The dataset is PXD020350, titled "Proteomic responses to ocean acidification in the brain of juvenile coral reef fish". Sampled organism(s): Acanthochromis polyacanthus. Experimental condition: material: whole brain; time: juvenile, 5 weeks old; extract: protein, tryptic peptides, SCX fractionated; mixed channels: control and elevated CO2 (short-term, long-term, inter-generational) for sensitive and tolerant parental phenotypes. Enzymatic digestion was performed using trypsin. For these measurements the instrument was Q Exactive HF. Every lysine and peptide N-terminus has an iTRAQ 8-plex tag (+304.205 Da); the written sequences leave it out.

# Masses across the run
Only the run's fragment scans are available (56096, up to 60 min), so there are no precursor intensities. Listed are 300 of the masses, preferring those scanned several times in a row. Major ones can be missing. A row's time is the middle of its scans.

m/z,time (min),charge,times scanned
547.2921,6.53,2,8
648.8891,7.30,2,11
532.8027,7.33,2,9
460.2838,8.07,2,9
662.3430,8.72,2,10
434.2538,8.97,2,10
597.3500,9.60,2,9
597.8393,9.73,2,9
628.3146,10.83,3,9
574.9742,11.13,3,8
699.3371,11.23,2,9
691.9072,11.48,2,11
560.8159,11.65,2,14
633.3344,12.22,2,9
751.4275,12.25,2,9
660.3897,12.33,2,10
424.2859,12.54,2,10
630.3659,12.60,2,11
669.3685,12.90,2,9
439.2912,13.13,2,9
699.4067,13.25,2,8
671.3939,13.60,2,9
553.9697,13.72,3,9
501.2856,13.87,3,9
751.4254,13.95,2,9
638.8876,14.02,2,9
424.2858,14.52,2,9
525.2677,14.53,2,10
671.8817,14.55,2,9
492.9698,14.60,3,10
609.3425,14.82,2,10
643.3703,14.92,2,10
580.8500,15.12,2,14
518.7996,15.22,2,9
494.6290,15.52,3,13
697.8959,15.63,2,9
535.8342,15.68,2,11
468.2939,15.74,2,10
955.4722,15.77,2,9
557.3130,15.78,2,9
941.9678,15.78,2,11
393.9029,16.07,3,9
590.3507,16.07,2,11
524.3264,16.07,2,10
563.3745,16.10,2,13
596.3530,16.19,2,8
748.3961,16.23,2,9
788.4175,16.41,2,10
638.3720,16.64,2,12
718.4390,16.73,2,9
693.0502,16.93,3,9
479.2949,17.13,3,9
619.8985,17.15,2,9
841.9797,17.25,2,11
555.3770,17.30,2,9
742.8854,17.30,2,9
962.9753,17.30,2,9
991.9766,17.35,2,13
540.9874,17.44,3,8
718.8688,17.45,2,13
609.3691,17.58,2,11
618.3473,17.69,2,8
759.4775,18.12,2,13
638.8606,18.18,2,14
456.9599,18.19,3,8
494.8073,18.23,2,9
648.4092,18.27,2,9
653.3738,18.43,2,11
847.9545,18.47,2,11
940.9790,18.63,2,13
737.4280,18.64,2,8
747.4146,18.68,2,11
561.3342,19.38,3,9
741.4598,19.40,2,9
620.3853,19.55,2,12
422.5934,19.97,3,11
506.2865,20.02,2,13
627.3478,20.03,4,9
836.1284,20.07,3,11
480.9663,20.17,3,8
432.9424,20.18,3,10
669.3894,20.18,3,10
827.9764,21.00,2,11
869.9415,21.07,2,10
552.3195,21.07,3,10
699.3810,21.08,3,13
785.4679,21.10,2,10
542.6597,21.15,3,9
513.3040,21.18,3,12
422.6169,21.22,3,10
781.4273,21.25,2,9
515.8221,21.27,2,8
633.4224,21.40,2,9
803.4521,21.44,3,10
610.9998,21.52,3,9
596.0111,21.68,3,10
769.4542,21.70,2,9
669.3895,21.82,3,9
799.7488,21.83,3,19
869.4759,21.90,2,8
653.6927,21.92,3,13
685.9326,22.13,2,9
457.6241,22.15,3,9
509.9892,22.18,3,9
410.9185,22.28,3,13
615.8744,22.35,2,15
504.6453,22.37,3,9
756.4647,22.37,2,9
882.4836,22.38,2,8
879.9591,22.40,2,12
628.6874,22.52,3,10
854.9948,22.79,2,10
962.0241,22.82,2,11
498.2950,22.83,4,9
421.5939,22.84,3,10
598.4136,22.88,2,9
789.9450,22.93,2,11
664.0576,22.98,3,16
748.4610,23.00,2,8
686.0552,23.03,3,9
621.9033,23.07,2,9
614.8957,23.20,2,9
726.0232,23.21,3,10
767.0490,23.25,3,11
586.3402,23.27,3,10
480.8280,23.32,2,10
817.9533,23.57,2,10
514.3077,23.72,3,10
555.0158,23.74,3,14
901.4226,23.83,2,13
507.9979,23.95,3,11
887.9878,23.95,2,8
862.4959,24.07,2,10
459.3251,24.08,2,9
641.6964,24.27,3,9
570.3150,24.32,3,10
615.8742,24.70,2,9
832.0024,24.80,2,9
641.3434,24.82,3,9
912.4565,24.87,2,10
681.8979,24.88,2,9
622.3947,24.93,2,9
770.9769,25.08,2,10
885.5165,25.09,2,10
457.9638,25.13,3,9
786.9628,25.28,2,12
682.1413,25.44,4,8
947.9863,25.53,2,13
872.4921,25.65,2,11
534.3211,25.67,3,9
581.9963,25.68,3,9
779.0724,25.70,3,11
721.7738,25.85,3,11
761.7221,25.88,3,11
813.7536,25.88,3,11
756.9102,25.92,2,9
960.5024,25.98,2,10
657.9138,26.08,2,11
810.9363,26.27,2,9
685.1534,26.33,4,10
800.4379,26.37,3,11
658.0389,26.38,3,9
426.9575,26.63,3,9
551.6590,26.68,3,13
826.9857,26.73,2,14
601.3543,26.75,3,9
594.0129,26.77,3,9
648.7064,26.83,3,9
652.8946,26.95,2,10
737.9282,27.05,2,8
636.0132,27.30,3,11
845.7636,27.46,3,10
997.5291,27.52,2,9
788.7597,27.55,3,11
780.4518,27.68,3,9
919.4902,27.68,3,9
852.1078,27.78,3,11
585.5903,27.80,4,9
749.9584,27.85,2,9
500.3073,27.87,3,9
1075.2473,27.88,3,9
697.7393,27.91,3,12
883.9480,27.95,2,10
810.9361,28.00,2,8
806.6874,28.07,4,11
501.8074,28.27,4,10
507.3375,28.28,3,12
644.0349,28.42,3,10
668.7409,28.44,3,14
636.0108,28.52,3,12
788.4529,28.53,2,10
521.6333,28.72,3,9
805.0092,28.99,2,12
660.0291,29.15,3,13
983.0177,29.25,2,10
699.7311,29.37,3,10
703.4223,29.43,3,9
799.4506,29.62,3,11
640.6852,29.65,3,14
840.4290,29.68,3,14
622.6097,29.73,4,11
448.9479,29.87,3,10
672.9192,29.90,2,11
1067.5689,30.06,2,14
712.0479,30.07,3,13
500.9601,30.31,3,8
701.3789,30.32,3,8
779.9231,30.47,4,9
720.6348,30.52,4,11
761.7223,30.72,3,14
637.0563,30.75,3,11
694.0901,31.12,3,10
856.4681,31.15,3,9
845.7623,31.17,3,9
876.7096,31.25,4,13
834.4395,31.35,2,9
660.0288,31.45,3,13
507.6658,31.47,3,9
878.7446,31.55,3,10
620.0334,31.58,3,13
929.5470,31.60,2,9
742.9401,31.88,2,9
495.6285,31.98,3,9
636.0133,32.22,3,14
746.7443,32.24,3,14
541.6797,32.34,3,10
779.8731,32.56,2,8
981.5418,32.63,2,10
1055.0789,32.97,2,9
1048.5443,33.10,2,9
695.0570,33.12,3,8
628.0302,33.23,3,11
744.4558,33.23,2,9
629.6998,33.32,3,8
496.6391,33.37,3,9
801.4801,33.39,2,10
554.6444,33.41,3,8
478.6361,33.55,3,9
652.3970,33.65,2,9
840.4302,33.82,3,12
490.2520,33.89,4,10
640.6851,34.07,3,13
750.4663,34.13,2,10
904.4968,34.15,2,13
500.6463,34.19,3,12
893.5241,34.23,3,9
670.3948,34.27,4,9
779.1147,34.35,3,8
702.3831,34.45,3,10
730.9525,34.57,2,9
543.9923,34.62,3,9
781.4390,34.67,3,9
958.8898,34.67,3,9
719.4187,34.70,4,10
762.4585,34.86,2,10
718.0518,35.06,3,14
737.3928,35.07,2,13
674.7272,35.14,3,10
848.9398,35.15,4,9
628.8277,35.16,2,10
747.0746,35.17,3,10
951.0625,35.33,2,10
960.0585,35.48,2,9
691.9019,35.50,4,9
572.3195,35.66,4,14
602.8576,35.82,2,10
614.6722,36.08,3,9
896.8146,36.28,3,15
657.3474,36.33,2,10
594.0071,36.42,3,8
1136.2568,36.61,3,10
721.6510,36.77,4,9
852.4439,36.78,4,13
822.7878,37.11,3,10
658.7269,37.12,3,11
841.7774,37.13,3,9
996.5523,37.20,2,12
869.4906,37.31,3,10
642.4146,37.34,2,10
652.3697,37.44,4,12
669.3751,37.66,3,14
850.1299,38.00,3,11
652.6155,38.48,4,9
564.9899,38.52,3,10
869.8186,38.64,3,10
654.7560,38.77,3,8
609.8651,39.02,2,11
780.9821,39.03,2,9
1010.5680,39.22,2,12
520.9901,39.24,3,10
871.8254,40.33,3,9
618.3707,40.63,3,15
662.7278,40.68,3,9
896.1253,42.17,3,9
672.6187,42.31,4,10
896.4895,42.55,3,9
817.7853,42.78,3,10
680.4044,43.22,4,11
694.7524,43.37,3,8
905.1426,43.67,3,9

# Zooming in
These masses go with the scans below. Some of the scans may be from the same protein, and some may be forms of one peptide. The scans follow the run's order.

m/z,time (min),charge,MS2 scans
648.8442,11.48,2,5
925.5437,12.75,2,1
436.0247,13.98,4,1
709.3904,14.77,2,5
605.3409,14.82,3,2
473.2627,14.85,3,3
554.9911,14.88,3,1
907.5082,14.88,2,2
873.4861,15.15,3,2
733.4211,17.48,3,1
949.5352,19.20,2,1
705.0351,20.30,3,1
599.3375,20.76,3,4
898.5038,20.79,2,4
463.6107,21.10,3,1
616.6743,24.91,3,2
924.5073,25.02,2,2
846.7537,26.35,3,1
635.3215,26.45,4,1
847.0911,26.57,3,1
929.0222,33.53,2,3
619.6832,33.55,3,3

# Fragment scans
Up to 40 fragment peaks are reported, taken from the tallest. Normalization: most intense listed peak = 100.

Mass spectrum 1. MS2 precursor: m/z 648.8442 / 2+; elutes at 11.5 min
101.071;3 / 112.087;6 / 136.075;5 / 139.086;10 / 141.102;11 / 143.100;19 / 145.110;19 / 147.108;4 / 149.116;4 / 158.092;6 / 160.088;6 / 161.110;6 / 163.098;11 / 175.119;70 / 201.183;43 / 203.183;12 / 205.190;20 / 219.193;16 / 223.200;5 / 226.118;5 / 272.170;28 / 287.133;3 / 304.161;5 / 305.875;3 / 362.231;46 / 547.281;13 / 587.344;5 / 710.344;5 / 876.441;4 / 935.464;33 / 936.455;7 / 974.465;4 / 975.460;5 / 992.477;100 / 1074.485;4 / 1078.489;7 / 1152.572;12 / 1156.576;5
Peak identities:
- y1+ +R, 175.12
- y2+ +E, 304.16
- y5+ +GSV, 547.28
- y6+ +Y, 710.34
- y8+ +PQ, 935.46
- b1+ +G, 362.23
- b3+ +PQ, 587.34
- y1-NH3+, 158.09
- y2-NH3+, 287.13
- b6-H2O+, 876.44
- imm. Q, 101.07
- imm. R-NH3, 112.09
- imm. Y, 136.08
Call: GPQYGSVER (98%)
From: Protein kinase C and casein kinase substrate in neurons 1a (A0A3Q1F9L7)

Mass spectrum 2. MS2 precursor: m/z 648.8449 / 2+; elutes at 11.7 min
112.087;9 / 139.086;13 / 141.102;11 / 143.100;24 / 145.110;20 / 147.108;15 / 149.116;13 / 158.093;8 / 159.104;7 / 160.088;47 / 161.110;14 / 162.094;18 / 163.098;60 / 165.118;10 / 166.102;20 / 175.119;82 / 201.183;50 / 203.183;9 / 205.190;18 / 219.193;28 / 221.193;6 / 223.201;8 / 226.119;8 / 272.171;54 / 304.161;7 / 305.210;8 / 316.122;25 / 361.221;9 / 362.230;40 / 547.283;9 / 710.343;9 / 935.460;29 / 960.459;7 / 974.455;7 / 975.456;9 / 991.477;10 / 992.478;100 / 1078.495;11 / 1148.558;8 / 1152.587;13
The same precursor as scan 1 and at about the same time. Shared peaks include that scan's b1+, y1+, y2+, y5+, y6+ and y8+.
Peak identities:
- y1+ +R, 175.12
- y2+ +E, 304.16
- y5+ +GSV, 547.28
- y6+ +Y, 710.34
- y8+ +PQ, 935.46
- b1+ +G, 362.23
- y1-NH3+, 158.09
- imm. R-NH3, 112.09
- tag ion, 305.21
Call: GPQYGSVER (99%)
From: Protein kinase C and casein kinase substrate in neurons 1a (A0A3Q1F9L7)

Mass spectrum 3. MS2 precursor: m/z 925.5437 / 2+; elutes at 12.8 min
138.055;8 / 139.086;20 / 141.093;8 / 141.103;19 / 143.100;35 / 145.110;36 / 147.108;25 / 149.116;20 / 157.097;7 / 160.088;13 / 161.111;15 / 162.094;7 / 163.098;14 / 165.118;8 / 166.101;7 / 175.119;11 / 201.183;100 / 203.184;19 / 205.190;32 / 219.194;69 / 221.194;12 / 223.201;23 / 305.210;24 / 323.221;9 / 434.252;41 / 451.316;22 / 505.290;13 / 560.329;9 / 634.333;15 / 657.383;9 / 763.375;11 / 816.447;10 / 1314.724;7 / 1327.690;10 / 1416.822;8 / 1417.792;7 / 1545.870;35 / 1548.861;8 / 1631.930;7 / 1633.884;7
Peak identities:
- y1+ +K, 451.32
- y7+, 1416.82
- b1+ +E, 434.25
- b2+ +A, 505.29
- b3+ +E, 634.33
- b4+ +E, 763.38
- tag ion, 305.21
Call: EAEEGFKK (90%)
From: Protein kinase C and casein kinase substrate in neurons 1a (A0A3Q1F9L7)

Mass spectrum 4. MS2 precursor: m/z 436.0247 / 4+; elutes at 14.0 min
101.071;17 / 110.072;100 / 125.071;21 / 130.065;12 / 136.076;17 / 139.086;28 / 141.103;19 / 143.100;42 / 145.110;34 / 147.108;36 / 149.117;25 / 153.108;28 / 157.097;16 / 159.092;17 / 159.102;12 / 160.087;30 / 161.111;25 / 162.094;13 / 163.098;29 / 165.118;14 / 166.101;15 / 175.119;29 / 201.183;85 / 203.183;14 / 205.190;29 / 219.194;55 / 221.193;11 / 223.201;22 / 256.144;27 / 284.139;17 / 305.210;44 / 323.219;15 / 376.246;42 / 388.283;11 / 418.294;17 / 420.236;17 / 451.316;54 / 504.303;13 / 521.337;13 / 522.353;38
Peak identities:
- y1+ +K, 451.32
- y2+ +A, 522.35
- b1+ +A, 376.25
- b2+ +Q, 504.30
- imm. Q, 101.07
- imm. W, 159.09
Call: AQKPWAK (90%)
From: Protein kinase C and casein kinase substrate in neurons 1a (A0A3Q1F9L7)

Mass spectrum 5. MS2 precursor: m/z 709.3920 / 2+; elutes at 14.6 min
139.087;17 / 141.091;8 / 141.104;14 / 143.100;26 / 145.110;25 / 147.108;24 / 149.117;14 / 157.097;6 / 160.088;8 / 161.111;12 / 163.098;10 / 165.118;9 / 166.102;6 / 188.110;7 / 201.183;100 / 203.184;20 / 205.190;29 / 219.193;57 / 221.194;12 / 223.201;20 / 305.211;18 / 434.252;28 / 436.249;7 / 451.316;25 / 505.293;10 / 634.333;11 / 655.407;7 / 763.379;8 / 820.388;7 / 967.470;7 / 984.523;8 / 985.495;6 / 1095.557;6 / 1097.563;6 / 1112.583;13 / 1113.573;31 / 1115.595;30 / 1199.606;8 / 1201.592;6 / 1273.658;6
Relative to scan 3, this peptide measures about 432.30 Da lighter. Shared peaks include that scan's b1+, b2+, b3+, b4+ and y1+. Moved by the same mass: scan 3's y7+ to 984.52 (y6+ here).
Peak identities:
- y1+ +K, 451.32
- y3+ +GF, 655.41
- y6+ +AEE, 984.52
- b1+ +E, 434.25
- b2+ +A, 505.29
- b3+ +E, 634.33
- b4+ +E, 763.38
- b5+ +G, 820.39
- b6+ +F, 967.47
- tag ion, 305.21
Call: EAEEGFK (99%)
From: Protein kinase C and casein kinase substrate in neurons 1a (A0A3Q1F9L7)

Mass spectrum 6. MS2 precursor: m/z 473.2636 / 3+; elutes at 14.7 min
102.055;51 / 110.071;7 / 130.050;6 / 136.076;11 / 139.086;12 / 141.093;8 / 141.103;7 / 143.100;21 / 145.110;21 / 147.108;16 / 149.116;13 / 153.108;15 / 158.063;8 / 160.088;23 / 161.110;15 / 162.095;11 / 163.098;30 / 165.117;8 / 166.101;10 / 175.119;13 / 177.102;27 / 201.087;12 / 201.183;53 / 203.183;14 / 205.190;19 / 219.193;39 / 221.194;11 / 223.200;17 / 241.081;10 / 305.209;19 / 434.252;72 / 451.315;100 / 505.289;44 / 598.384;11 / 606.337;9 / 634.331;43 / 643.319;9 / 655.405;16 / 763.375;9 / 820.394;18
The same neutral mass as scan 5, in a different charge state and at about the same time. The peaks in common include scan 5's b1+, b2+, b3+, b4+, b5+, y1+ and y3+.
Peak identities:
- y1+ +K, 451.32
- y2+ +F, 598.38
- y3+ +G, 655.41
- b1+ +E, 434.25
- b2+ +A, 505.29
- b3+ +E, 634.33
- b4+ +E, 763.38
- b5+ +G, 820.39
- a3+, 606.34
- imm. E, 102.06
- tag ion, 305.21
Call: EAEEGFK (99%)
From: Protein kinase C and casein kinase substrate in neurons 1a (A0A3Q1F9L7)

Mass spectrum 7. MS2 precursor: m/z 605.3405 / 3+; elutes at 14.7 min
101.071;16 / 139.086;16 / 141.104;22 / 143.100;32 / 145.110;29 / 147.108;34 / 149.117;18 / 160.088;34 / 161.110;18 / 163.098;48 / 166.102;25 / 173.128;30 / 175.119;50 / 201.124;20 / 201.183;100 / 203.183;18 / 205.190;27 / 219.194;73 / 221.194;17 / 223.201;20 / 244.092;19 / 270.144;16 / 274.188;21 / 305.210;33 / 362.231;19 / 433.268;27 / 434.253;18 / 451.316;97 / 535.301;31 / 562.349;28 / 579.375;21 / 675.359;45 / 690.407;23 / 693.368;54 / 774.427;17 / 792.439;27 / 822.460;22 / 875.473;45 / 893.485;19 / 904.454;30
Peak identities:
- y1+ +K, 451.32
- y2+ +Q, 579.38
- y4+ +DQ, 822.46
- b2+ +TE, 535.30
- b4+ +AS, 693.37
- b5+ +V, 792.44
- b6+ +T, 893.49
- y2-NH3+, 562.35
- y3-NH3+, 690.41
- b4-H2O+, 675.36
- b5-H2O+, 774.43
- b6-H2O+, 875.47
- imm. Q, 101.07
- tag ion, 305.21
Call: TEASVTVDQQK (98%)
From: Protein kinase C and casein kinase substrate in neurons 1a (A0A3Q1F9L7)

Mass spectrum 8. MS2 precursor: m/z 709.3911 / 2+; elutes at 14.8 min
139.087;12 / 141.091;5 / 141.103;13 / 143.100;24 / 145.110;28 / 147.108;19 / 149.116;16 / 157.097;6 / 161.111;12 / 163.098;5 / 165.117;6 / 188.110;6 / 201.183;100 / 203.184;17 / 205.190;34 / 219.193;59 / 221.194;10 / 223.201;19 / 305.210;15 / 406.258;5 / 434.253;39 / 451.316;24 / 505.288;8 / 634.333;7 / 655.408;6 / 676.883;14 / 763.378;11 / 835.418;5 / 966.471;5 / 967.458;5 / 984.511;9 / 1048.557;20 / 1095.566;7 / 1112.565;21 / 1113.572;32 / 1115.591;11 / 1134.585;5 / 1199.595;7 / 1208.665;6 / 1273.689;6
Same neutral mass as scan 6, in a different charge state and at about the same time. Recurring here: scan 6's b1+, b2+, b3+, b4+, y1+ and y3+.
Peak identities:
- y1+ +K, 451.32
- y3+ +GF, 655.41
- y6+ +AEE, 984.51
- b1+ +E, 434.25
- b2+ +A, 505.29
- b3+ +E, 634.33
- b4+ +E, 763.38
- b6+ +GF, 967.46
- a1+, 406.26
- tag ion, 305.21
Call: EAEEGFK (99%)
From: Protein kinase C and casein kinase substrate in neurons 1a (A0A3Q1F9L7)

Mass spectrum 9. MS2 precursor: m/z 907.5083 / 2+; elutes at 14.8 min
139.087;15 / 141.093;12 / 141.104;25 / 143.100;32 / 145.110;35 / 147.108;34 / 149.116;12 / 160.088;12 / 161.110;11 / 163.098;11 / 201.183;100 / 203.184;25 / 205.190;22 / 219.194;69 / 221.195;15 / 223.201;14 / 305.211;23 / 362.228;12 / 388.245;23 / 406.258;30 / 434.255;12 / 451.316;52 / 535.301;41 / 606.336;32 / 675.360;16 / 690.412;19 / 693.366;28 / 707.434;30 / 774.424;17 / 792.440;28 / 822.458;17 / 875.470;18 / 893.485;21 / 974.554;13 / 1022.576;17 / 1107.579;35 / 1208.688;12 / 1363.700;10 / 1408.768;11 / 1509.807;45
The same neutral mass as scan 7, in a different charge state and at about the same time. Shared peaks include scan 7's b2+, b4+, b5+, b6+, y1+ and y4+.
Peak identities:
- y1+ +K, 451.32
- y3+ +QQ, 707.43
- y4+ +D, 822.46
- y6+ +TV, 1022.58
- y8+ +SV, 1208.69
- y10+ +EA, 1408.77
- b1+ +T, 406.26
- b2+ +E, 535.30
- b3+ +A, 606.34
- b4+ +S, 693.37
- b5+ +V, 792.44
- b6+ +T, 893.49
- b8+ +VD, 1107.58
- b10+ +QQ, 1363.70
- y3-NH3+, 690.41
- b4-H2O+, 675.36
- b5-H2O+, 774.42
- b6-H2O+, 875.47
- b7-H2O+, 974.55
- tag ion, 305.21
Call: TEASVTVDQQK (99%)
From: Protein kinase C and casein kinase substrate in neurons 1a (A0A3Q1F9L7)

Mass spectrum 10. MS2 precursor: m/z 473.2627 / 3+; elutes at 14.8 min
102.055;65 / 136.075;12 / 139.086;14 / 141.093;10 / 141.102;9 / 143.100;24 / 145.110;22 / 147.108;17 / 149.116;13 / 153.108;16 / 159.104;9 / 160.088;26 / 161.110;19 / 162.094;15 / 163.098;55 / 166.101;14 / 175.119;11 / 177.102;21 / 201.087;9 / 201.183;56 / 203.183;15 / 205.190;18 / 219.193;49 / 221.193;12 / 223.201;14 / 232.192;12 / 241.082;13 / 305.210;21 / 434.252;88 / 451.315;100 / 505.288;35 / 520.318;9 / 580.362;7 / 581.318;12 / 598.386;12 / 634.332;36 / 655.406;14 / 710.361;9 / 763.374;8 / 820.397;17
The same neutral mass as scan 8, at another charge and at about the same time. Recurring here: scan 8's b1+, b2+, b3+, b4+, y1+ and y3+.
Peak identities:
- y1+ +K, 451.32
- y2+ +F, 598.39
- y3+ +G, 655.41
- b1+ +E, 434.25
- b2+ +A, 505.29
- b3+ +E, 634.33
- b4+ +E, 763.37
- b5+ +G, 820.40
- imm. E, 102.06
- tag ion, 305.21
Call: EAEEGFK (99%)
From: Protein kinase C and casein kinase substrate in neurons 1a (A0A3Q1F9L7)

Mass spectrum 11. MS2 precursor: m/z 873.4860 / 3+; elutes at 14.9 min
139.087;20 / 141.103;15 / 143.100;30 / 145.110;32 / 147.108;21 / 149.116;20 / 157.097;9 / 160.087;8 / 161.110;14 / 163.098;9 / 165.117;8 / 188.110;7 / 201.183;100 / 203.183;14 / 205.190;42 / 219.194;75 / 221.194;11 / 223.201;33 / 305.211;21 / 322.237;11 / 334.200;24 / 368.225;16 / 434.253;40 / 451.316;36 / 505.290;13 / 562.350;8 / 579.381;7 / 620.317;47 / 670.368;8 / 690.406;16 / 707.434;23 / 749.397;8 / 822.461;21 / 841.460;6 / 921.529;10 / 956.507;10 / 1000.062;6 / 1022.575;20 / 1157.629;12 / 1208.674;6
Relative to scan 9, this peptide measures about 804.43 Da heavier. Shared peaks include that scan's y1+, y3+, y4+, y6+ and y8+.
Peak identities:
- y1+ +K, 451.32
- y2+ +Q, 579.38
- y3+ +Q, 707.43
- y4+ +D, 822.46
- y5+ +V, 921.53
- y6+ +T, 1022.58
- y8+ +SV, 1208.67
- y13++, 1000.06
- b1+ +E, 434.25
- b2+ +A, 505.29
- b3+ +N[Deamidated], 620.32
- b7++, 670.37
- b9++ +AS, 749.40
- b13++, 956.51
- y2-NH3+, 562.35
- y3-NH3+, 690.41
- tag ion, 305.21
Call: EAN[Deamidated]GKTEASVTVDQQK (99%)
From: Protein kinase C and casein kinase substrate in neurons 1a (A0A3Q1F9L7)

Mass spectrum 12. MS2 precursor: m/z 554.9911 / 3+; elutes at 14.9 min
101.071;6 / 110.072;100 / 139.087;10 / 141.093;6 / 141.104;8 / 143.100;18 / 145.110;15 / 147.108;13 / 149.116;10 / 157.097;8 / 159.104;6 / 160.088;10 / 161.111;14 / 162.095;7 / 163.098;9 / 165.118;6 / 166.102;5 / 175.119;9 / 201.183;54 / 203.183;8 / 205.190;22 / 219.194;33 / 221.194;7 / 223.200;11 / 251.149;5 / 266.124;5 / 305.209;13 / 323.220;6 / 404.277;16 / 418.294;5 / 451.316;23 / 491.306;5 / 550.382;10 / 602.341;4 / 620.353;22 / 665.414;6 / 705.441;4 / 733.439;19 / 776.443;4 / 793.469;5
Peak identities:
- y1+ +K, 451.32
- y2+ +V, 550.38
- y3+ +D, 665.41
- y4+ +Q, 793.47
- b1+ +V, 404.28
- b2+ +S, 491.31
- b3+ +E, 620.35
- b4+ +L, 733.44
- y4-NH3+, 776.44
- b3-H2O+, 602.34
- a4+, 705.44
- imm. Q, 101.07
- imm. H, 110.07
- tag ion, 305.21
Call: VSELHQDVK (99%)
From: Protein kinase C and casein kinase substrate in neurons 1a (A0A3Q1F9L7)

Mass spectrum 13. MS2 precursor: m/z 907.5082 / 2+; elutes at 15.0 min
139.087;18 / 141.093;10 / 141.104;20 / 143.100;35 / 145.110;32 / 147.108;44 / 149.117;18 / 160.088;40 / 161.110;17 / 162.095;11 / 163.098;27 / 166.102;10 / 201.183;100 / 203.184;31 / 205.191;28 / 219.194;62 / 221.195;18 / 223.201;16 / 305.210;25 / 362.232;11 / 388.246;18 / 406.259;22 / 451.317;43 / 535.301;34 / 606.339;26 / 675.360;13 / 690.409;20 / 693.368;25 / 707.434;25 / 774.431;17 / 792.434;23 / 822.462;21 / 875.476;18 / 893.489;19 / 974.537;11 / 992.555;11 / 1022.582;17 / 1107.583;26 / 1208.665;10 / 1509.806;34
The same precursor as scan 9 and at about the same time. Recurring here: that scan's b5+, b6+, b8+, y1+, y3+, y4+, y6+ and y8+.
Peak identities:
- y1+ +K, 451.32
- y3+ +QQ, 707.43
- y4+ +D, 822.46
- y6+ +TV, 1022.58
- y8+ +SV, 1208.67
- b1+ +T, 406.26
- b2+ +E, 535.30
- b3+ +A, 606.34
- b4+ +S, 693.37
- b5+ +V, 792.43
- b6+ +T, 893.49
- b7+ +V, 992.56
- b8+ +D, 1107.58
- y3-NH3+, 690.41
- b4-H2O+, 675.36
- b5-H2O+, 774.43
- b6-H2O+, 875.48
- b7-H2O+, 974.54
- tag ion, 305.21
Call: TEASVTVDQQK (99%)
From: Protein kinase C and casein kinase substrate in neurons 1a (A0A3Q1F9L7)

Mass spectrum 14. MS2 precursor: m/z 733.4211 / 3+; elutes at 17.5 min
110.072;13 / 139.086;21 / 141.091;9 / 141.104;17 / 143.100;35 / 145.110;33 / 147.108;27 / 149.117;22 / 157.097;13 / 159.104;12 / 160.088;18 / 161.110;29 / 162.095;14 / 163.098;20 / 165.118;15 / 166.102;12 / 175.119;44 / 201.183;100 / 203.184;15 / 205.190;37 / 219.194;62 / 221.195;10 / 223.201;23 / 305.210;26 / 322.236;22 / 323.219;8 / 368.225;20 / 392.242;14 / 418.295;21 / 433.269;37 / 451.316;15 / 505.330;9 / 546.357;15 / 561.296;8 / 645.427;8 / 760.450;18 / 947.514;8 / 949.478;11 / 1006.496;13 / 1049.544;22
Peak identities:
- y1+ +R, 175.12
- y5+, 561.30
- y8+ +PQY, 949.48
- y9+ +G, 1006.50
- b1+ +Q, 433.27
- b2+ +L, 546.36
- b3+ +V, 645.43
- b4+ +D, 760.45
- tag ion, 305.21
Call: QLVDKGPQYGTVER (90%)
From: a variant or close relative of Protein kinase C and casein kinase substrate in neurons 1a (A0A3Q1F9L7)

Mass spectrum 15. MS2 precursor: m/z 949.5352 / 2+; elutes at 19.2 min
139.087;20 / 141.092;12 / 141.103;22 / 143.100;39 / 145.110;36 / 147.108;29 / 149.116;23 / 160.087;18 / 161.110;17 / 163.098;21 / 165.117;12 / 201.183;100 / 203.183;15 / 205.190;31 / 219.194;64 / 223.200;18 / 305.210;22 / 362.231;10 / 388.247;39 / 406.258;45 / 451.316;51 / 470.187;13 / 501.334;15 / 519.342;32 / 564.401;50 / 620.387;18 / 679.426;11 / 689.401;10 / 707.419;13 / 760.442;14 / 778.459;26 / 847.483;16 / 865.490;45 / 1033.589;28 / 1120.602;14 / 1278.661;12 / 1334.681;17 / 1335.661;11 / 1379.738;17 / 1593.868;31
Peak identities:
- y1+ +K, 451.32
- y2+ +L, 564.40
- y3+ +D, 679.43
- y6+ +PQE, 1033.59
- y7+ +S, 1120.60
- y9+ +SA, 1278.66
- y10+ +T, 1379.74
- b1+ +T, 406.26
- b2+ +I, 519.34
- b3+ +T, 620.39
- b4+ +S, 707.42
- b5+ +A, 778.46
- b6+ +S, 865.49
- b10+, 1334.68
- b2-H2O+, 501.33
- b4-H2O+, 689.40
- b5-H2O+, 760.44
- b6-H2O+, 847.48
- internal PQED, 470.19
- tag ion, 305.21
Call: TITSASPQEDLK (99%)
From: a variant or close relative of Protein kinase C and casein kinase substrate in neurons 1a (A0A3Q1F9L7)

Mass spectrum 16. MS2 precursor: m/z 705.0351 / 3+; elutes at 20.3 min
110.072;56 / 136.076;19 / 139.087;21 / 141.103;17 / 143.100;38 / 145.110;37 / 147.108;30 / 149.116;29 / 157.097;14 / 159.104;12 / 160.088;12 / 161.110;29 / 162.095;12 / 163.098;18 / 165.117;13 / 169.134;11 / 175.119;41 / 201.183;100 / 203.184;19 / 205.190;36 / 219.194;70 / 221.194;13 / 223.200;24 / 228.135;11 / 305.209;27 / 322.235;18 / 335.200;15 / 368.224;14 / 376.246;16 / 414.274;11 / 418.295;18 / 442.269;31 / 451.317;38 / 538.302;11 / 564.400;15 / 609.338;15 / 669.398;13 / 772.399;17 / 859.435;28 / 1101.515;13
Peak identities:
- y1+ +R, 175.12
- y4+ +TVY, 538.30
- y5+ +A, 609.34
- y6+ +Y, 772.40
- y7+ +S, 859.44
- y9+ +NQ, 1101.52
- b1+ +H, 442.27
- b3+ +LN, 669.40
- b3++, 335.20
- a1+, 414.27
- imm. H, 110.07
- imm. Y, 136.08
Call: HLNLTENQSYATVYR (99%)
From: a variant or close relative of Protein kinase C and casein kinase substrate in neurons 1a (A0A3Q1F9L7)

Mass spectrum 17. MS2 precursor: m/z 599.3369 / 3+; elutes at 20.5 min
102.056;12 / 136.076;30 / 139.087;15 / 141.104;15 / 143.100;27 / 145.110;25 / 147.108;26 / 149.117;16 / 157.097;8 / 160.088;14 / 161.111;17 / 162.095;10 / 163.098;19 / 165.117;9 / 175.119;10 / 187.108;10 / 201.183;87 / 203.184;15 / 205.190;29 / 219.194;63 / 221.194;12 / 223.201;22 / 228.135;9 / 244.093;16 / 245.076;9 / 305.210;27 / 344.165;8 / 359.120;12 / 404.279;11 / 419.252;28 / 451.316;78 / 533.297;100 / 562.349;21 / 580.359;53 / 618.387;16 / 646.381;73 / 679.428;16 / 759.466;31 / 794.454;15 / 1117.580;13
Peak identities:
- y1+ +K, 451.32
- y2+ +E, 580.36
- y3+ +V, 679.43
- y4+ +D, 794.45
- b1+ +N, 419.25
- b2+ +N, 533.30
- b3+ +L, 646.38
- b4+ +L, 759.47
- b7+ +NED, 1117.58
- y2-H2O+, 562.35
- a3+, 618.39
- internal NL, 228.14
- internal NE, 244.09
- internal ED, 245.08
- internal NED, 359.12
- imm. E, 102.06
- tag ion, 305.21
Call: NNLLNEDVEK (99%)
From: Protein kinase C and casein kinase substrate in neurons 1a (A0A3Q1F9L7)

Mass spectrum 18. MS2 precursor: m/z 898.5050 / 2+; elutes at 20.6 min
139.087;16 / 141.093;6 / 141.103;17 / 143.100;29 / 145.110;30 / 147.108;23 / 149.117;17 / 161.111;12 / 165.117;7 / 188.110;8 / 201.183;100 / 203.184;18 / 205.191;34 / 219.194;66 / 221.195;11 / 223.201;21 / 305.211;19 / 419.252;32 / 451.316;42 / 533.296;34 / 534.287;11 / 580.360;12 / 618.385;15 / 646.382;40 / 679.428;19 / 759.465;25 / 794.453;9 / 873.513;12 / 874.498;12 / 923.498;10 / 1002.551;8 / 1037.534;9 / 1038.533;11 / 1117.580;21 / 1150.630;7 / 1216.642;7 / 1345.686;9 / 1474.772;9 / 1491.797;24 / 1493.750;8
The same neutral mass as scan 17, at another charge and at about the same time. Recurring here: scan 17's b2+, b3+, b4+, b7+, y1+, y2+, y3+ and y4+.
Peak identities:
- y1+ +K, 451.32
- y2+ +E, 580.36
- y3+ +V, 679.43
- y4+ +D, 794.45
- y5+ +E, 923.50
- y6+ +N, 1037.53
- y7+ +L, 1150.63
- b1+ +N, 419.25
- b2+ +N, 533.30
- b3+ +L, 646.38
- b4+ +L, 759.47
- b5+ +N, 873.51
- b6+ +E, 1002.55
- b7+ +D, 1117.58
- b8+ +V, 1216.64
- b9+ +E, 1345.69
- a3+, 618.39
- tag ion, 305.21
- y6+ iso1, 1038.53
Call: NNLLNEDVEK (99%)
From: Protein kinase C and casein kinase substrate in neurons 1a (A0A3Q1F9L7)

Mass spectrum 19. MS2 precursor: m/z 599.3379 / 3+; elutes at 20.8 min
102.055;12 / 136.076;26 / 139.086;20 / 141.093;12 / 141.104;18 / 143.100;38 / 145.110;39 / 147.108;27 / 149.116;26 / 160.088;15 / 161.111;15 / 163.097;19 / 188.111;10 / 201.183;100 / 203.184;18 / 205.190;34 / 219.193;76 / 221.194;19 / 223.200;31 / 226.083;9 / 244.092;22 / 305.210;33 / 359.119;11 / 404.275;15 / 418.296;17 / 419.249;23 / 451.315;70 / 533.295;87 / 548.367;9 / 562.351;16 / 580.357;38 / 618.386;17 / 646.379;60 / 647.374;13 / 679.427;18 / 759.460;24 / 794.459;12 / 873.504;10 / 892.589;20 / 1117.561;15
Same precursor as scan 17 and at about the same time. Recurring here: scan 17's b2+, b3+, b4+, b7+, y1+, y2+, y3+ and y4+.
Peak identities:
- y1+ +K, 451.32
- y2+ +E, 580.36
- y3+ +V, 679.43
- y4+ +D, 794.46
- b1+ +N, 419.25
- b2+ +N, 533.30
- b3+ +L, 646.38
- b4+ +L, 759.46
- b5+ +N, 873.50
- b7+ +ED, 1117.56
- y2-H2O+, 562.35
- a3+, 618.39
- internal NED, 359.12
- imm. E, 102.06
- tag ion, 305.21
Call: NNLLNEDVEK (99%)
From: Protein kinase C and casein kinase substrate in neurons 1a (A0A3Q1F9L7)

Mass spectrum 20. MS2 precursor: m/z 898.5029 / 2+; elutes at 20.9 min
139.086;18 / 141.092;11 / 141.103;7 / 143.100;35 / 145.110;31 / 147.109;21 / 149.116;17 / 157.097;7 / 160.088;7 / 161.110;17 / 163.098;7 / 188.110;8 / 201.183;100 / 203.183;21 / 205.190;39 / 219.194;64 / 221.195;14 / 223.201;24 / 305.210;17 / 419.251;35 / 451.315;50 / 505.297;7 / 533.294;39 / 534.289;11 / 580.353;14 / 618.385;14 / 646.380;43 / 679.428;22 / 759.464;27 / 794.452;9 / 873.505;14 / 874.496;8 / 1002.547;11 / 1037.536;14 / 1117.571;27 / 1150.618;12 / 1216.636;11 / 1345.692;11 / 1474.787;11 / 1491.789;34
Same neutral mass as scan 19, in a different charge state and at about the same time. The peaks in common include scan 19's b3+, b4+, b5+, b7+, y1+, y2+, y3+ and y4+.
Peak identities:
- y1+ +K, 451.32
- y2+ +E, 580.35
- y3+ +V, 679.43
- y4+ +D, 794.45
- y6+ +NE, 1037.54
- y7+ +L, 1150.62
- b1+ +N, 419.25
- b2+ +N, 533.29
- b3+ +L, 646.38
- b4+ +L, 759.46
- b5+ +N, 873.51
- b6+ +E, 1002.55
- b7+ +D, 1117.57
- b8+ +V, 1216.64
- b9+ +E, 1345.69
- a2+, 505.30
- a3+, 618.39
- tag ion, 305.21
Call: NNLLNEDVEK (99%)
From: Protein kinase C and casein kinase substrate in neurons 1a (A0A3Q1F9L7)

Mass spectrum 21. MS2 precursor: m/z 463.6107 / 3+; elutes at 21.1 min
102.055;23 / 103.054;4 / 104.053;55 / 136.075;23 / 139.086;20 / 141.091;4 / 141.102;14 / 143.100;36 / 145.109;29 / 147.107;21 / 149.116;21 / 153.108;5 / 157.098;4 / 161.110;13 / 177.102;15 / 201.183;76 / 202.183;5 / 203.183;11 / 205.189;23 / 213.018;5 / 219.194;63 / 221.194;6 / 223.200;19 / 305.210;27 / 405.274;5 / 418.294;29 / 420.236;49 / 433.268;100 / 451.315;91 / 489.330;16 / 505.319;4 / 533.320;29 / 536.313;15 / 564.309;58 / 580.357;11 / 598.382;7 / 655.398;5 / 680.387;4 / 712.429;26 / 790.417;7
Peak identities:
- y1+ +K, 451.32
- y2+ +F, 598.38
- y3+ +G, 655.40
- y4+ +G, 712.43
- b1+ +Q, 433.27
- b2+ +M, 564.31
- a1+, 405.27
- a2+, 536.31
- imm. M, 104.05
- tag ion, 305.21
Call: QMIGGFK (99%)
From: Protein kinase C and casein kinase substrate in neurons 1a (A0A3Q1F9L7)

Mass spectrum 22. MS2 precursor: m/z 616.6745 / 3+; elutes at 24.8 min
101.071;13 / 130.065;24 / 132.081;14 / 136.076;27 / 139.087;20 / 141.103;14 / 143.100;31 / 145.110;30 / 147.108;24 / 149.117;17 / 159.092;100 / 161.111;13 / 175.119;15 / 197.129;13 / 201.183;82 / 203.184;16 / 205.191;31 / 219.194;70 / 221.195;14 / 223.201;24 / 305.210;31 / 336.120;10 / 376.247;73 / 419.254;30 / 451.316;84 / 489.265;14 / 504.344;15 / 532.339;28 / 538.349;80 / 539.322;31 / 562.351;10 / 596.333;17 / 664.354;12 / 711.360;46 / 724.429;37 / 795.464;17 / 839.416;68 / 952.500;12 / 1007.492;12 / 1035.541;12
Peak identities:
- y1+ +K, 451.32
- y2+ +S, 538.35
- y3+ +W, 724.43
- y4+ +A, 795.46
- b1+ +A, 376.25
- b3+ +YG, 596.33
- b4+ +D, 711.36
- b5+ +Q, 839.42
- b6+ +L, 952.50
- b7-H2O+, 1035.54
- internal YGD, 336.12
- imm. Q, 101.07
- imm. Y, 136.08
- imm. W, 159.09
- tag ion, 305.21
Call: AYGDQLTAWSK (99%)
From: Protein kinase C and casein kinase substrate in neurons 1a (A0A3Q1F9L7)

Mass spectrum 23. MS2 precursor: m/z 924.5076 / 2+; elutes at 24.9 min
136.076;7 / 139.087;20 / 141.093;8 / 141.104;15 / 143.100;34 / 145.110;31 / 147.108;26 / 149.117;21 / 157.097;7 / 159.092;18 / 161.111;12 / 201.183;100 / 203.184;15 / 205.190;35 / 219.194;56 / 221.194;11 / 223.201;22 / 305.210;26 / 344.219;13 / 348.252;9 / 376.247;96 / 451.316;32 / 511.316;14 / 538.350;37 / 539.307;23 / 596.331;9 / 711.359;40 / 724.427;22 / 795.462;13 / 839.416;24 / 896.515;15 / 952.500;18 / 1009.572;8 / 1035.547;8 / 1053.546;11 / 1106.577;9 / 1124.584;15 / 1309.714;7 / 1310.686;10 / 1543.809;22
Same neutral mass as scan 22, in a different charge state and at about the same time. The peaks in common include that scan's b3+, b4+, b5+, b6+, y1+, y2+, y3+ and y4+.
Peak identities:
- y1+ +K, 451.32
- y2+ +S, 538.35
- y3+ +W, 724.43
- y4+ +A, 795.46
- y5+ +T, 896.52
- b1+ +A, 376.25
- b2+ +Y, 539.31
- b3+ +G, 596.33
- b4+ +D, 711.36
- b5+ +Q, 839.42
- b6+ +L, 952.50
- b7+ +T, 1053.55
- b8+ +A, 1124.58
- b8-H2O+, 1106.58
- a1+, 348.25
- a2+, 511.32
- imm. Y, 136.08
- imm. W, 159.09
- tag ion, 305.21
Call: AYGDQLTAWSK (99%)
From: Protein kinase C and casein kinase substrate in neurons 1a (A0A3Q1F9L7)

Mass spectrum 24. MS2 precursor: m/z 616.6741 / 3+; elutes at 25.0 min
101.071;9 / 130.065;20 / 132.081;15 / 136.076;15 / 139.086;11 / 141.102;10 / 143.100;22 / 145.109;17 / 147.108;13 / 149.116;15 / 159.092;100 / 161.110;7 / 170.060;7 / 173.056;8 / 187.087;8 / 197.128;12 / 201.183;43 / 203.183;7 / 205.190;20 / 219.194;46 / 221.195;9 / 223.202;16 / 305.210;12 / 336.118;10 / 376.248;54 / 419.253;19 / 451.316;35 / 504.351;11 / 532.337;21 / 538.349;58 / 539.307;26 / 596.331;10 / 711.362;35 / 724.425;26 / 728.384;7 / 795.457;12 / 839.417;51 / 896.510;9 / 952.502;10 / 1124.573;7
The same neutral mass as scan 23, at another charge and at about the same time. Recurring here: that scan's b5+, b6+, b8+, y1+, y2+, y3+, y4+ and y5+.
Peak identities:
- y1+ +K, 451.32
- y2+ +S, 538.35
- y3+ +W, 724.43
- y4+ +A, 795.46
- y5+ +T, 896.51
- b1+ +A, 376.25
- b2+ +Y, 539.31
- b3+ +G, 596.33
- b4+ +D, 711.36
- b5+ +Q, 839.42
- b6+ +L, 952.50
- b8+ +TA, 1124.57
- internal GD, 173.06
- internal YGD, 336.12
- imm. Q, 101.07
- imm. Y, 136.08
- imm. W, 159.09
- tag ion, 305.21
Call: AYGDQLTAWSK (99%)
From: Protein kinase C and casein kinase substrate in neurons 1a (A0A3Q1F9L7)

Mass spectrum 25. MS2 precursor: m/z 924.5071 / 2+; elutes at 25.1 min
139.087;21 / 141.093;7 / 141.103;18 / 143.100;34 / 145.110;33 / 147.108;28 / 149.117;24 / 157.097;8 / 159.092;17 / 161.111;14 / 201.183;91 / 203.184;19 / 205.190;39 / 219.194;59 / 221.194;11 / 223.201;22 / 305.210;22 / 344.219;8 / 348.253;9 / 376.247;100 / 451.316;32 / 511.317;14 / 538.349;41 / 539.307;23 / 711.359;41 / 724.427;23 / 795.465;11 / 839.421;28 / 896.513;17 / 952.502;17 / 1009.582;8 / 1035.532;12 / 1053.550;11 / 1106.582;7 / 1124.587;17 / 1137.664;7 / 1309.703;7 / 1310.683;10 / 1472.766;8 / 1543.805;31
The same neutral mass as scan 24, in a different charge state and at about the same time. Shared peaks include that scan's b5+, b6+, b8+, y1+, y2+, y3+, y4+ and y5+.
Peak identities:
- y1+ +K, 451.32
- y2+ +S, 538.35
- y3+ +W, 724.43
- y4+ +A, 795.47
- y5+ +T, 896.51
- y7+ +QL, 1137.66
- y9+ +GD, 1309.70
- y10+ +Y, 1472.77
- b1+ +A, 376.25
- b2+ +Y, 539.31
- b4+ +GD, 711.36
- b5+ +Q, 839.42
- b6+ +L, 952.50
- b7+ +T, 1053.55
- b8+ +A, 1124.59
- b7-H2O+, 1035.53
- b8-H2O+, 1106.58
- a1+, 348.25
- a2+, 511.32
- imm. W, 159.09
- tag ion, 305.21
Call: AYGDQLTAWSK (99%)
From: Protein kinase C and casein kinase substrate in neurons 1a (A0A3Q1F9L7)

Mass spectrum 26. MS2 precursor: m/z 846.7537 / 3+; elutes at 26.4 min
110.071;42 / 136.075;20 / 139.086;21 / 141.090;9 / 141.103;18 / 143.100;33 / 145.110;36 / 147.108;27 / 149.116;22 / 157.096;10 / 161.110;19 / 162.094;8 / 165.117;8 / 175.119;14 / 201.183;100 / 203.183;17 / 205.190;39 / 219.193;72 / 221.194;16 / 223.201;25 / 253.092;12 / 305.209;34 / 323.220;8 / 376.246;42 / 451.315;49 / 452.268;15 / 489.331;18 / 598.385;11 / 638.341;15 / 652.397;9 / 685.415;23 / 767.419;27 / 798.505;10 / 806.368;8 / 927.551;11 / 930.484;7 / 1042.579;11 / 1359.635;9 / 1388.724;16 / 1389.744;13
Peak identities:
- y1+ +K, 451.32
- y2+ +F, 598.39
- y3+ +S, 685.42
- y4+ +L, 798.51
- y5+ +E, 927.55
- y6+ +D, 1042.58
- b1+ +A, 376.25
- b2+ +L, 489.33
- b3+ +Y, 652.40
- b4+ +D, 767.42
- b5+ +Y, 930.48
- b9+, 1359.64
- b11++ +HD, 806.37
- imm. H, 110.07
- imm. Y, 136.08
- tag ion, 305.21
Call: ALYDYEGQDHDELSFK (99%)
From: a variant or close relative of Protein kinase C and casein kinase substrate in neurons 1a (A0A3Q1F9L7)

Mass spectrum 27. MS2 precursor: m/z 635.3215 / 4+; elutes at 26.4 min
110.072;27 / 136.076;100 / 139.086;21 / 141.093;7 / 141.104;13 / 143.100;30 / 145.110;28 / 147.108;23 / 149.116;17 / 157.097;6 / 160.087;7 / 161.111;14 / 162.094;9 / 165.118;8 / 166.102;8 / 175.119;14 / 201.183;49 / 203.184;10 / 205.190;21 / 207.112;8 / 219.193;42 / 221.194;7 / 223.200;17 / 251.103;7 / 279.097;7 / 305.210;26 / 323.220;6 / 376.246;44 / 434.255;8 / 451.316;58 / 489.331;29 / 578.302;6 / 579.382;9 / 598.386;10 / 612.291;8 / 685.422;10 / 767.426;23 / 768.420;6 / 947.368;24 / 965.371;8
Same neutral mass as scan 26, at another charge and at about the same time. The peaks in common include scan 26's b1+, b2+, b4+, y1+, y2+ and y3+.
Peak identities:
- y1+ +K, 451.32
- y2+ +F, 598.39
- y3+ +S, 685.42
- b1+ +A, 376.25
- b2+ +L, 489.33
- b4+ +YD, 767.43
- imm. H, 110.07
- imm. Y, 136.08
- tag ion, 305.21
Call: ALYDYEGQDHDELSFK (90%)
From: a variant or close relative of Protein kinase C and casein kinase substrate in neurons 1a (A0A3Q1F9L7)

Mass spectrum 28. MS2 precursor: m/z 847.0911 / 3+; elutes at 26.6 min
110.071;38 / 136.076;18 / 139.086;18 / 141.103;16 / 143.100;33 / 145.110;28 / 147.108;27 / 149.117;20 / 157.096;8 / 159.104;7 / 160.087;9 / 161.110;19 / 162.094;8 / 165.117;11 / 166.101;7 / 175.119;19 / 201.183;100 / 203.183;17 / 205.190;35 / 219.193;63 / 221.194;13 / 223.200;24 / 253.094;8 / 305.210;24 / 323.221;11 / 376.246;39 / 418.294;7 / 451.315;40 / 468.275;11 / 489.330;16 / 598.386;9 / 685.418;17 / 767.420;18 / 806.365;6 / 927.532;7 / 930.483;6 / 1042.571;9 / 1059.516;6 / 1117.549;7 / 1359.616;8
Peak identities:
- y1+ +K, 451.32
- y2+ +F, 598.39
- y3+ +S, 685.42
- y5+ +EL, 927.53
- y6+ +D, 1042.57
- b1+ +A, 376.25
- b2+ +L, 489.33
- b4+ +YD, 767.42
- b5+ +Y, 930.48
- b6+ +E, 1059.52
- b9+ +GQD, 1359.62
- b11++ +HD, 806.37
- imm. H, 110.07
- imm. Y, 136.08
- tag ion, 305.21
Call: ALYDYEGQDHDELSFK via the M+1 peak (99%)
From: a variant or close relative of Protein kinase C and casein kinase substrate in neurons 1a (A0A3Q1F9L7)

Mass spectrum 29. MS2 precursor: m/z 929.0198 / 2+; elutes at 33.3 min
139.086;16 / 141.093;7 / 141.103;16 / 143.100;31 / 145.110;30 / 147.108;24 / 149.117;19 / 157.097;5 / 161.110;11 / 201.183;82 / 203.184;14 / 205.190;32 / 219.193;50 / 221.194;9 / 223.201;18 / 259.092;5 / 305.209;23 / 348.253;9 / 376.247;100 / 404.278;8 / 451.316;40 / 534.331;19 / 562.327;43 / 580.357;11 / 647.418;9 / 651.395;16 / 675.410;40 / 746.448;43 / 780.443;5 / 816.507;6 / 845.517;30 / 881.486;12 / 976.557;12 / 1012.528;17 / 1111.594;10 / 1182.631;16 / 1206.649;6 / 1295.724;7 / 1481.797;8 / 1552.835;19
Peak identities:
- y1+ +K, 451.32
- y2+ +E, 580.36
- y3+ +A, 651.40
- y4+ +E, 780.44
- y5+ +T, 881.49
- y6+ +M, 1012.53
- y7+ +V, 1111.59
- y8+ +A, 1182.63
- y9+ +L, 1295.72
- y10+ +W, 1481.80
- b1+ +A, 376.25
- b2+ +W, 562.33
- b3+ +L, 675.41
- b4+ +A, 746.45
- b5+ +V, 845.52
- b6+ +M, 976.56
- b8+ +TE, 1206.65
- a1+, 348.25
- a2+, 534.33
- a3+, 647.42
- tag ion, 305.21
Call: AWLAVMTEAEK (99%)
From: Protein kinase C and casein kinase substrate in neurons 1a (A0A3Q1F9L7)

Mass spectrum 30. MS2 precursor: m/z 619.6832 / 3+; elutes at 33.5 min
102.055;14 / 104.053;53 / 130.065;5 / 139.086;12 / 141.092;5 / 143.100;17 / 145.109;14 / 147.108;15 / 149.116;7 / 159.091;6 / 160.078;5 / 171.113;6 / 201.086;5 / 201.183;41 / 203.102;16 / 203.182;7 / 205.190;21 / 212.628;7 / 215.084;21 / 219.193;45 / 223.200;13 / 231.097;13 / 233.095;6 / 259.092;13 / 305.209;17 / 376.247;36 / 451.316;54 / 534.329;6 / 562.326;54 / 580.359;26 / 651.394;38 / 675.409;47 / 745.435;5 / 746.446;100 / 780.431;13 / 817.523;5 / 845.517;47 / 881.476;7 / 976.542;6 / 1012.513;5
Same neutral mass as scan 29, in a different charge state and at about the same time. The peaks in common include scan 29's b5+, b6+, y1+, y2+, y3+, y4+, y5+ and y6+.
Peak identities:
- y1+ +K, 451.32
- y2+ +E, 580.36
- y3+ +A, 651.39
- y4+ +E, 780.43
- y5+ +T, 881.48
- y6+ +M, 1012.51
- b1+ +A, 376.25
- b2+ +W, 562.33
- b3+ +L, 675.41
- b4+ +A, 746.45
- b5+ +V, 845.52
- b6+ +M, 976.54
- a2+, 534.33
- a5+, 817.52
- internal AV, 171.11
- internal EA, 201.09
- internal TE-CO, 203.10
- internal MT-H2O, 215.08
- internal TE, 231.10
- internal MT, 233.10
- imm. E, 102.06
- imm. M, 104.05
- imm. W, 159.09
- tag ion, 305.21
Call: AWLAVMTEAEK (99%)
From: Protein kinase C and casein kinase substrate in neurons 1a (A0A3Q1F9L7)

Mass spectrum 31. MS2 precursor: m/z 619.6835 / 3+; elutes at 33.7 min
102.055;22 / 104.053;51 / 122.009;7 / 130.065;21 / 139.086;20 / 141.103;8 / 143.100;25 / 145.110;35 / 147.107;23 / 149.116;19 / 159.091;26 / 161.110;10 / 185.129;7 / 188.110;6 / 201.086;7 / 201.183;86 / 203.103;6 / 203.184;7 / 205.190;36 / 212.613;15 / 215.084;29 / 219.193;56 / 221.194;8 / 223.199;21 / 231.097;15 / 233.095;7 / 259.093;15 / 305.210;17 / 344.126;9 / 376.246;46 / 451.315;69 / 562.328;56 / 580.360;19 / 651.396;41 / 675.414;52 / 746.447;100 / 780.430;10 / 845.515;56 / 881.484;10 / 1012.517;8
The same precursor as scan 30 and at about the same time. The peaks in common include that scan's b4+, b5+, y1+, y2+, y3+, y4+, y5+ and y6+.
Peak identities:
- y1+ +K, 451.32
- y2+ +E, 580.36
- y3+ +A, 651.40
- y4+ +E, 780.43
- y5+ +T, 881.48
- y6+ +M, 1012.52
- b1+ +A, 376.25
- b2+ +W, 562.33
- b3+ +L, 675.41
- b4+ +A, 746.45
- b5+ +V, 845.52
- internal LA, 185.13
- internal EA, 201.09
- internal TE-CO, 203.10
- internal MT-H2O, 215.08
- internal TE, 231.10
- internal MT, 233.10
- imm. E, 102.06
- imm. M, 104.05
- imm. W, 159.09
- tag ion, 305.21
Call: AWLAVMTEAEK (99%)
From: Protein kinase C and casein kinase substrate in neurons 1a (A0A3Q1F9L7)

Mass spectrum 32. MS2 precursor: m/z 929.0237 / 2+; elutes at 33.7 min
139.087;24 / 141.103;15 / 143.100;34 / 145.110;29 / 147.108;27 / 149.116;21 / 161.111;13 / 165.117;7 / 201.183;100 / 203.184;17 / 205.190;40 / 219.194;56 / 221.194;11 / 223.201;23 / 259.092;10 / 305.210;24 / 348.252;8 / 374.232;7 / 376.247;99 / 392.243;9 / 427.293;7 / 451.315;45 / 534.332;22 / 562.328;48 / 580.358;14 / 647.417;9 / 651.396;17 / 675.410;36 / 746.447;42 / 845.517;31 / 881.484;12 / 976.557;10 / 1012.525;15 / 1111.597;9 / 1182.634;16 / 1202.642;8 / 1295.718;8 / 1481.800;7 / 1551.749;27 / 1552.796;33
The same neutral mass as scan 31, at another charge and at about the same time. Shared peaks include scan 31's b3+, b4+, b5+, y1+, y2+, y3+, y5+ and y6+.
Peak identities:
- y1+ +K, 451.32
- y2+ +E, 580.36
- y3+ +A, 651.40
- y5+ +TE, 881.48
- y6+ +M, 1012.53
- y7+ +V, 1111.60
- y8+ +A, 1182.63
- y9+ +L, 1295.72
- y10+ +W, 1481.80
- b1+ +A, 376.25
- b2+ +W, 562.33
- b3+ +L, 675.41
- b4+ +A, 746.45
- b5+ +V, 845.52
- b6+ +M, 976.56
- a1+, 348.25
- a2+, 534.33
- a3+, 647.42
- tag ion, 305.21
Call: AWLAVMTEAEK (99%)
From: Protein kinase C and casein kinase substrate in neurons 1a (A0A3Q1F9L7)

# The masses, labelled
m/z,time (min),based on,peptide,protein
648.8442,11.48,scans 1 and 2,GPQYGSVER,Protein kinase C and casein kinase substrate in neurons 1a (A0A3Q1F9L7)
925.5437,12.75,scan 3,EAEEGFKK,Protein kinase C and casein kinase substrate in neurons 1a (A0A3Q1F9L7)
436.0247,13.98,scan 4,AQKPWAK,Protein kinase C and casein kinase substrate in neurons 1a (A0A3Q1F9L7)
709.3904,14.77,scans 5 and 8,EAEEGFK,Protein kinase C and casein kinase substrate in neurons 1a (A0A3Q1F9L7)
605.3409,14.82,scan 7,TEASVTVDQQK,Protein kinase C and casein kinase substrate in neurons 1a (A0A3Q1F9L7)
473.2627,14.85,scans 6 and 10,EAEEGFK,Protein kinase C and casein kinase substrate in neurons 1a (A0A3Q1F9L7)
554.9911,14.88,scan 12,VSELHQDVK,Protein kinase C and casein kinase substrate in neurons 1a (A0A3Q1F9L7)
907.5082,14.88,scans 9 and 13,TEASVTVDQQK,Protein kinase C and casein kinase substrate in neurons 1a (A0A3Q1F9L7)
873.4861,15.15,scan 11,EAN[Deamidated]GKTEASVTVDQQK,Protein kinase C and casein kinase substrate in neurons 1a (A0A3Q1F9L7)
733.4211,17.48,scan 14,QLVDKGPQYGTVER,a variant or close relative of Protein kinase C and casein kinase substrate in neurons 1a (A0A3Q1F9L7)
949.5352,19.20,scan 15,TITSASPQEDLK,a variant or close relative of Protein kinase C and casein kinase substrate in neurons 1a (A0A3Q1F9L7)
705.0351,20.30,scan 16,HLNLTENQSYATVYR,a variant or close relative of Protein kinase C and casein kinase substrate in neurons 1a (A0A3Q1F9L7)
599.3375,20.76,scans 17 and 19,NNLLNEDVEK,Protein kinase C and casein kinase substrate in neurons 1a (A0A3Q1F9L7)
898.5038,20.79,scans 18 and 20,NNLLNEDVEK,Protein kinase C and casein kinase substrate in neurons 1a (A0A3Q1F9L7)
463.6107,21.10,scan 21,QMIGGFK,Protein kinase C and casein kinase substrate in neurons 1a (A0A3Q1F9L7)
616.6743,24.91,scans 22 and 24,AYGDQLTAWSK,Protein kinase C and casein kinase substrate in neurons 1a (A0A3Q1F9L7)
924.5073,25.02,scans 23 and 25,AYGDQLTAWSK,Protein kinase C and casein kinase substrate in neurons 1a (A0A3Q1F9L7)
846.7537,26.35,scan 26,ALYDYEGQDHDELSFK,a variant or close relative of Protein kinase C and casein kinase substrate in neurons 1a (A0A3Q1F9L7)
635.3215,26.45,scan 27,ALYDYEGQDHDELSFK,a variant or close relative of Protein kinase C and casein kinase substrate in neurons 1a (A0A3Q1F9L7)
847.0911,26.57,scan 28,ALYDYEGQDHDELSFK via the M+1 peak,a variant or close relative of Protein kinase C and casein kinase substrate in neurons 1a (A0A3Q1F9L7)
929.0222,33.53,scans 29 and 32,AWLAVMTEAEK,Protein kinase C and casein kinase substrate in neurons 1a (A0A3Q1F9L7)
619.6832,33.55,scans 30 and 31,AWLAVMTEAEK,Protein kinase C and casein kinase substrate in neurons 1a (A0A3Q1F9L7)

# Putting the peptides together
- Scans 1, 2, 3, 4, 5, 6, 7, 8, 9, 10, 11, 12, 13, 14, 15, 16, 17, 18, 19, 20, 21, 22, 23, 24, 25, 26, 27, 28, 29, 30, 31 and 32: 15 peptides of Protein kinase C and casein kinase substrate in neurons 1a (A0A3Q1F9L7) or of its close relatives.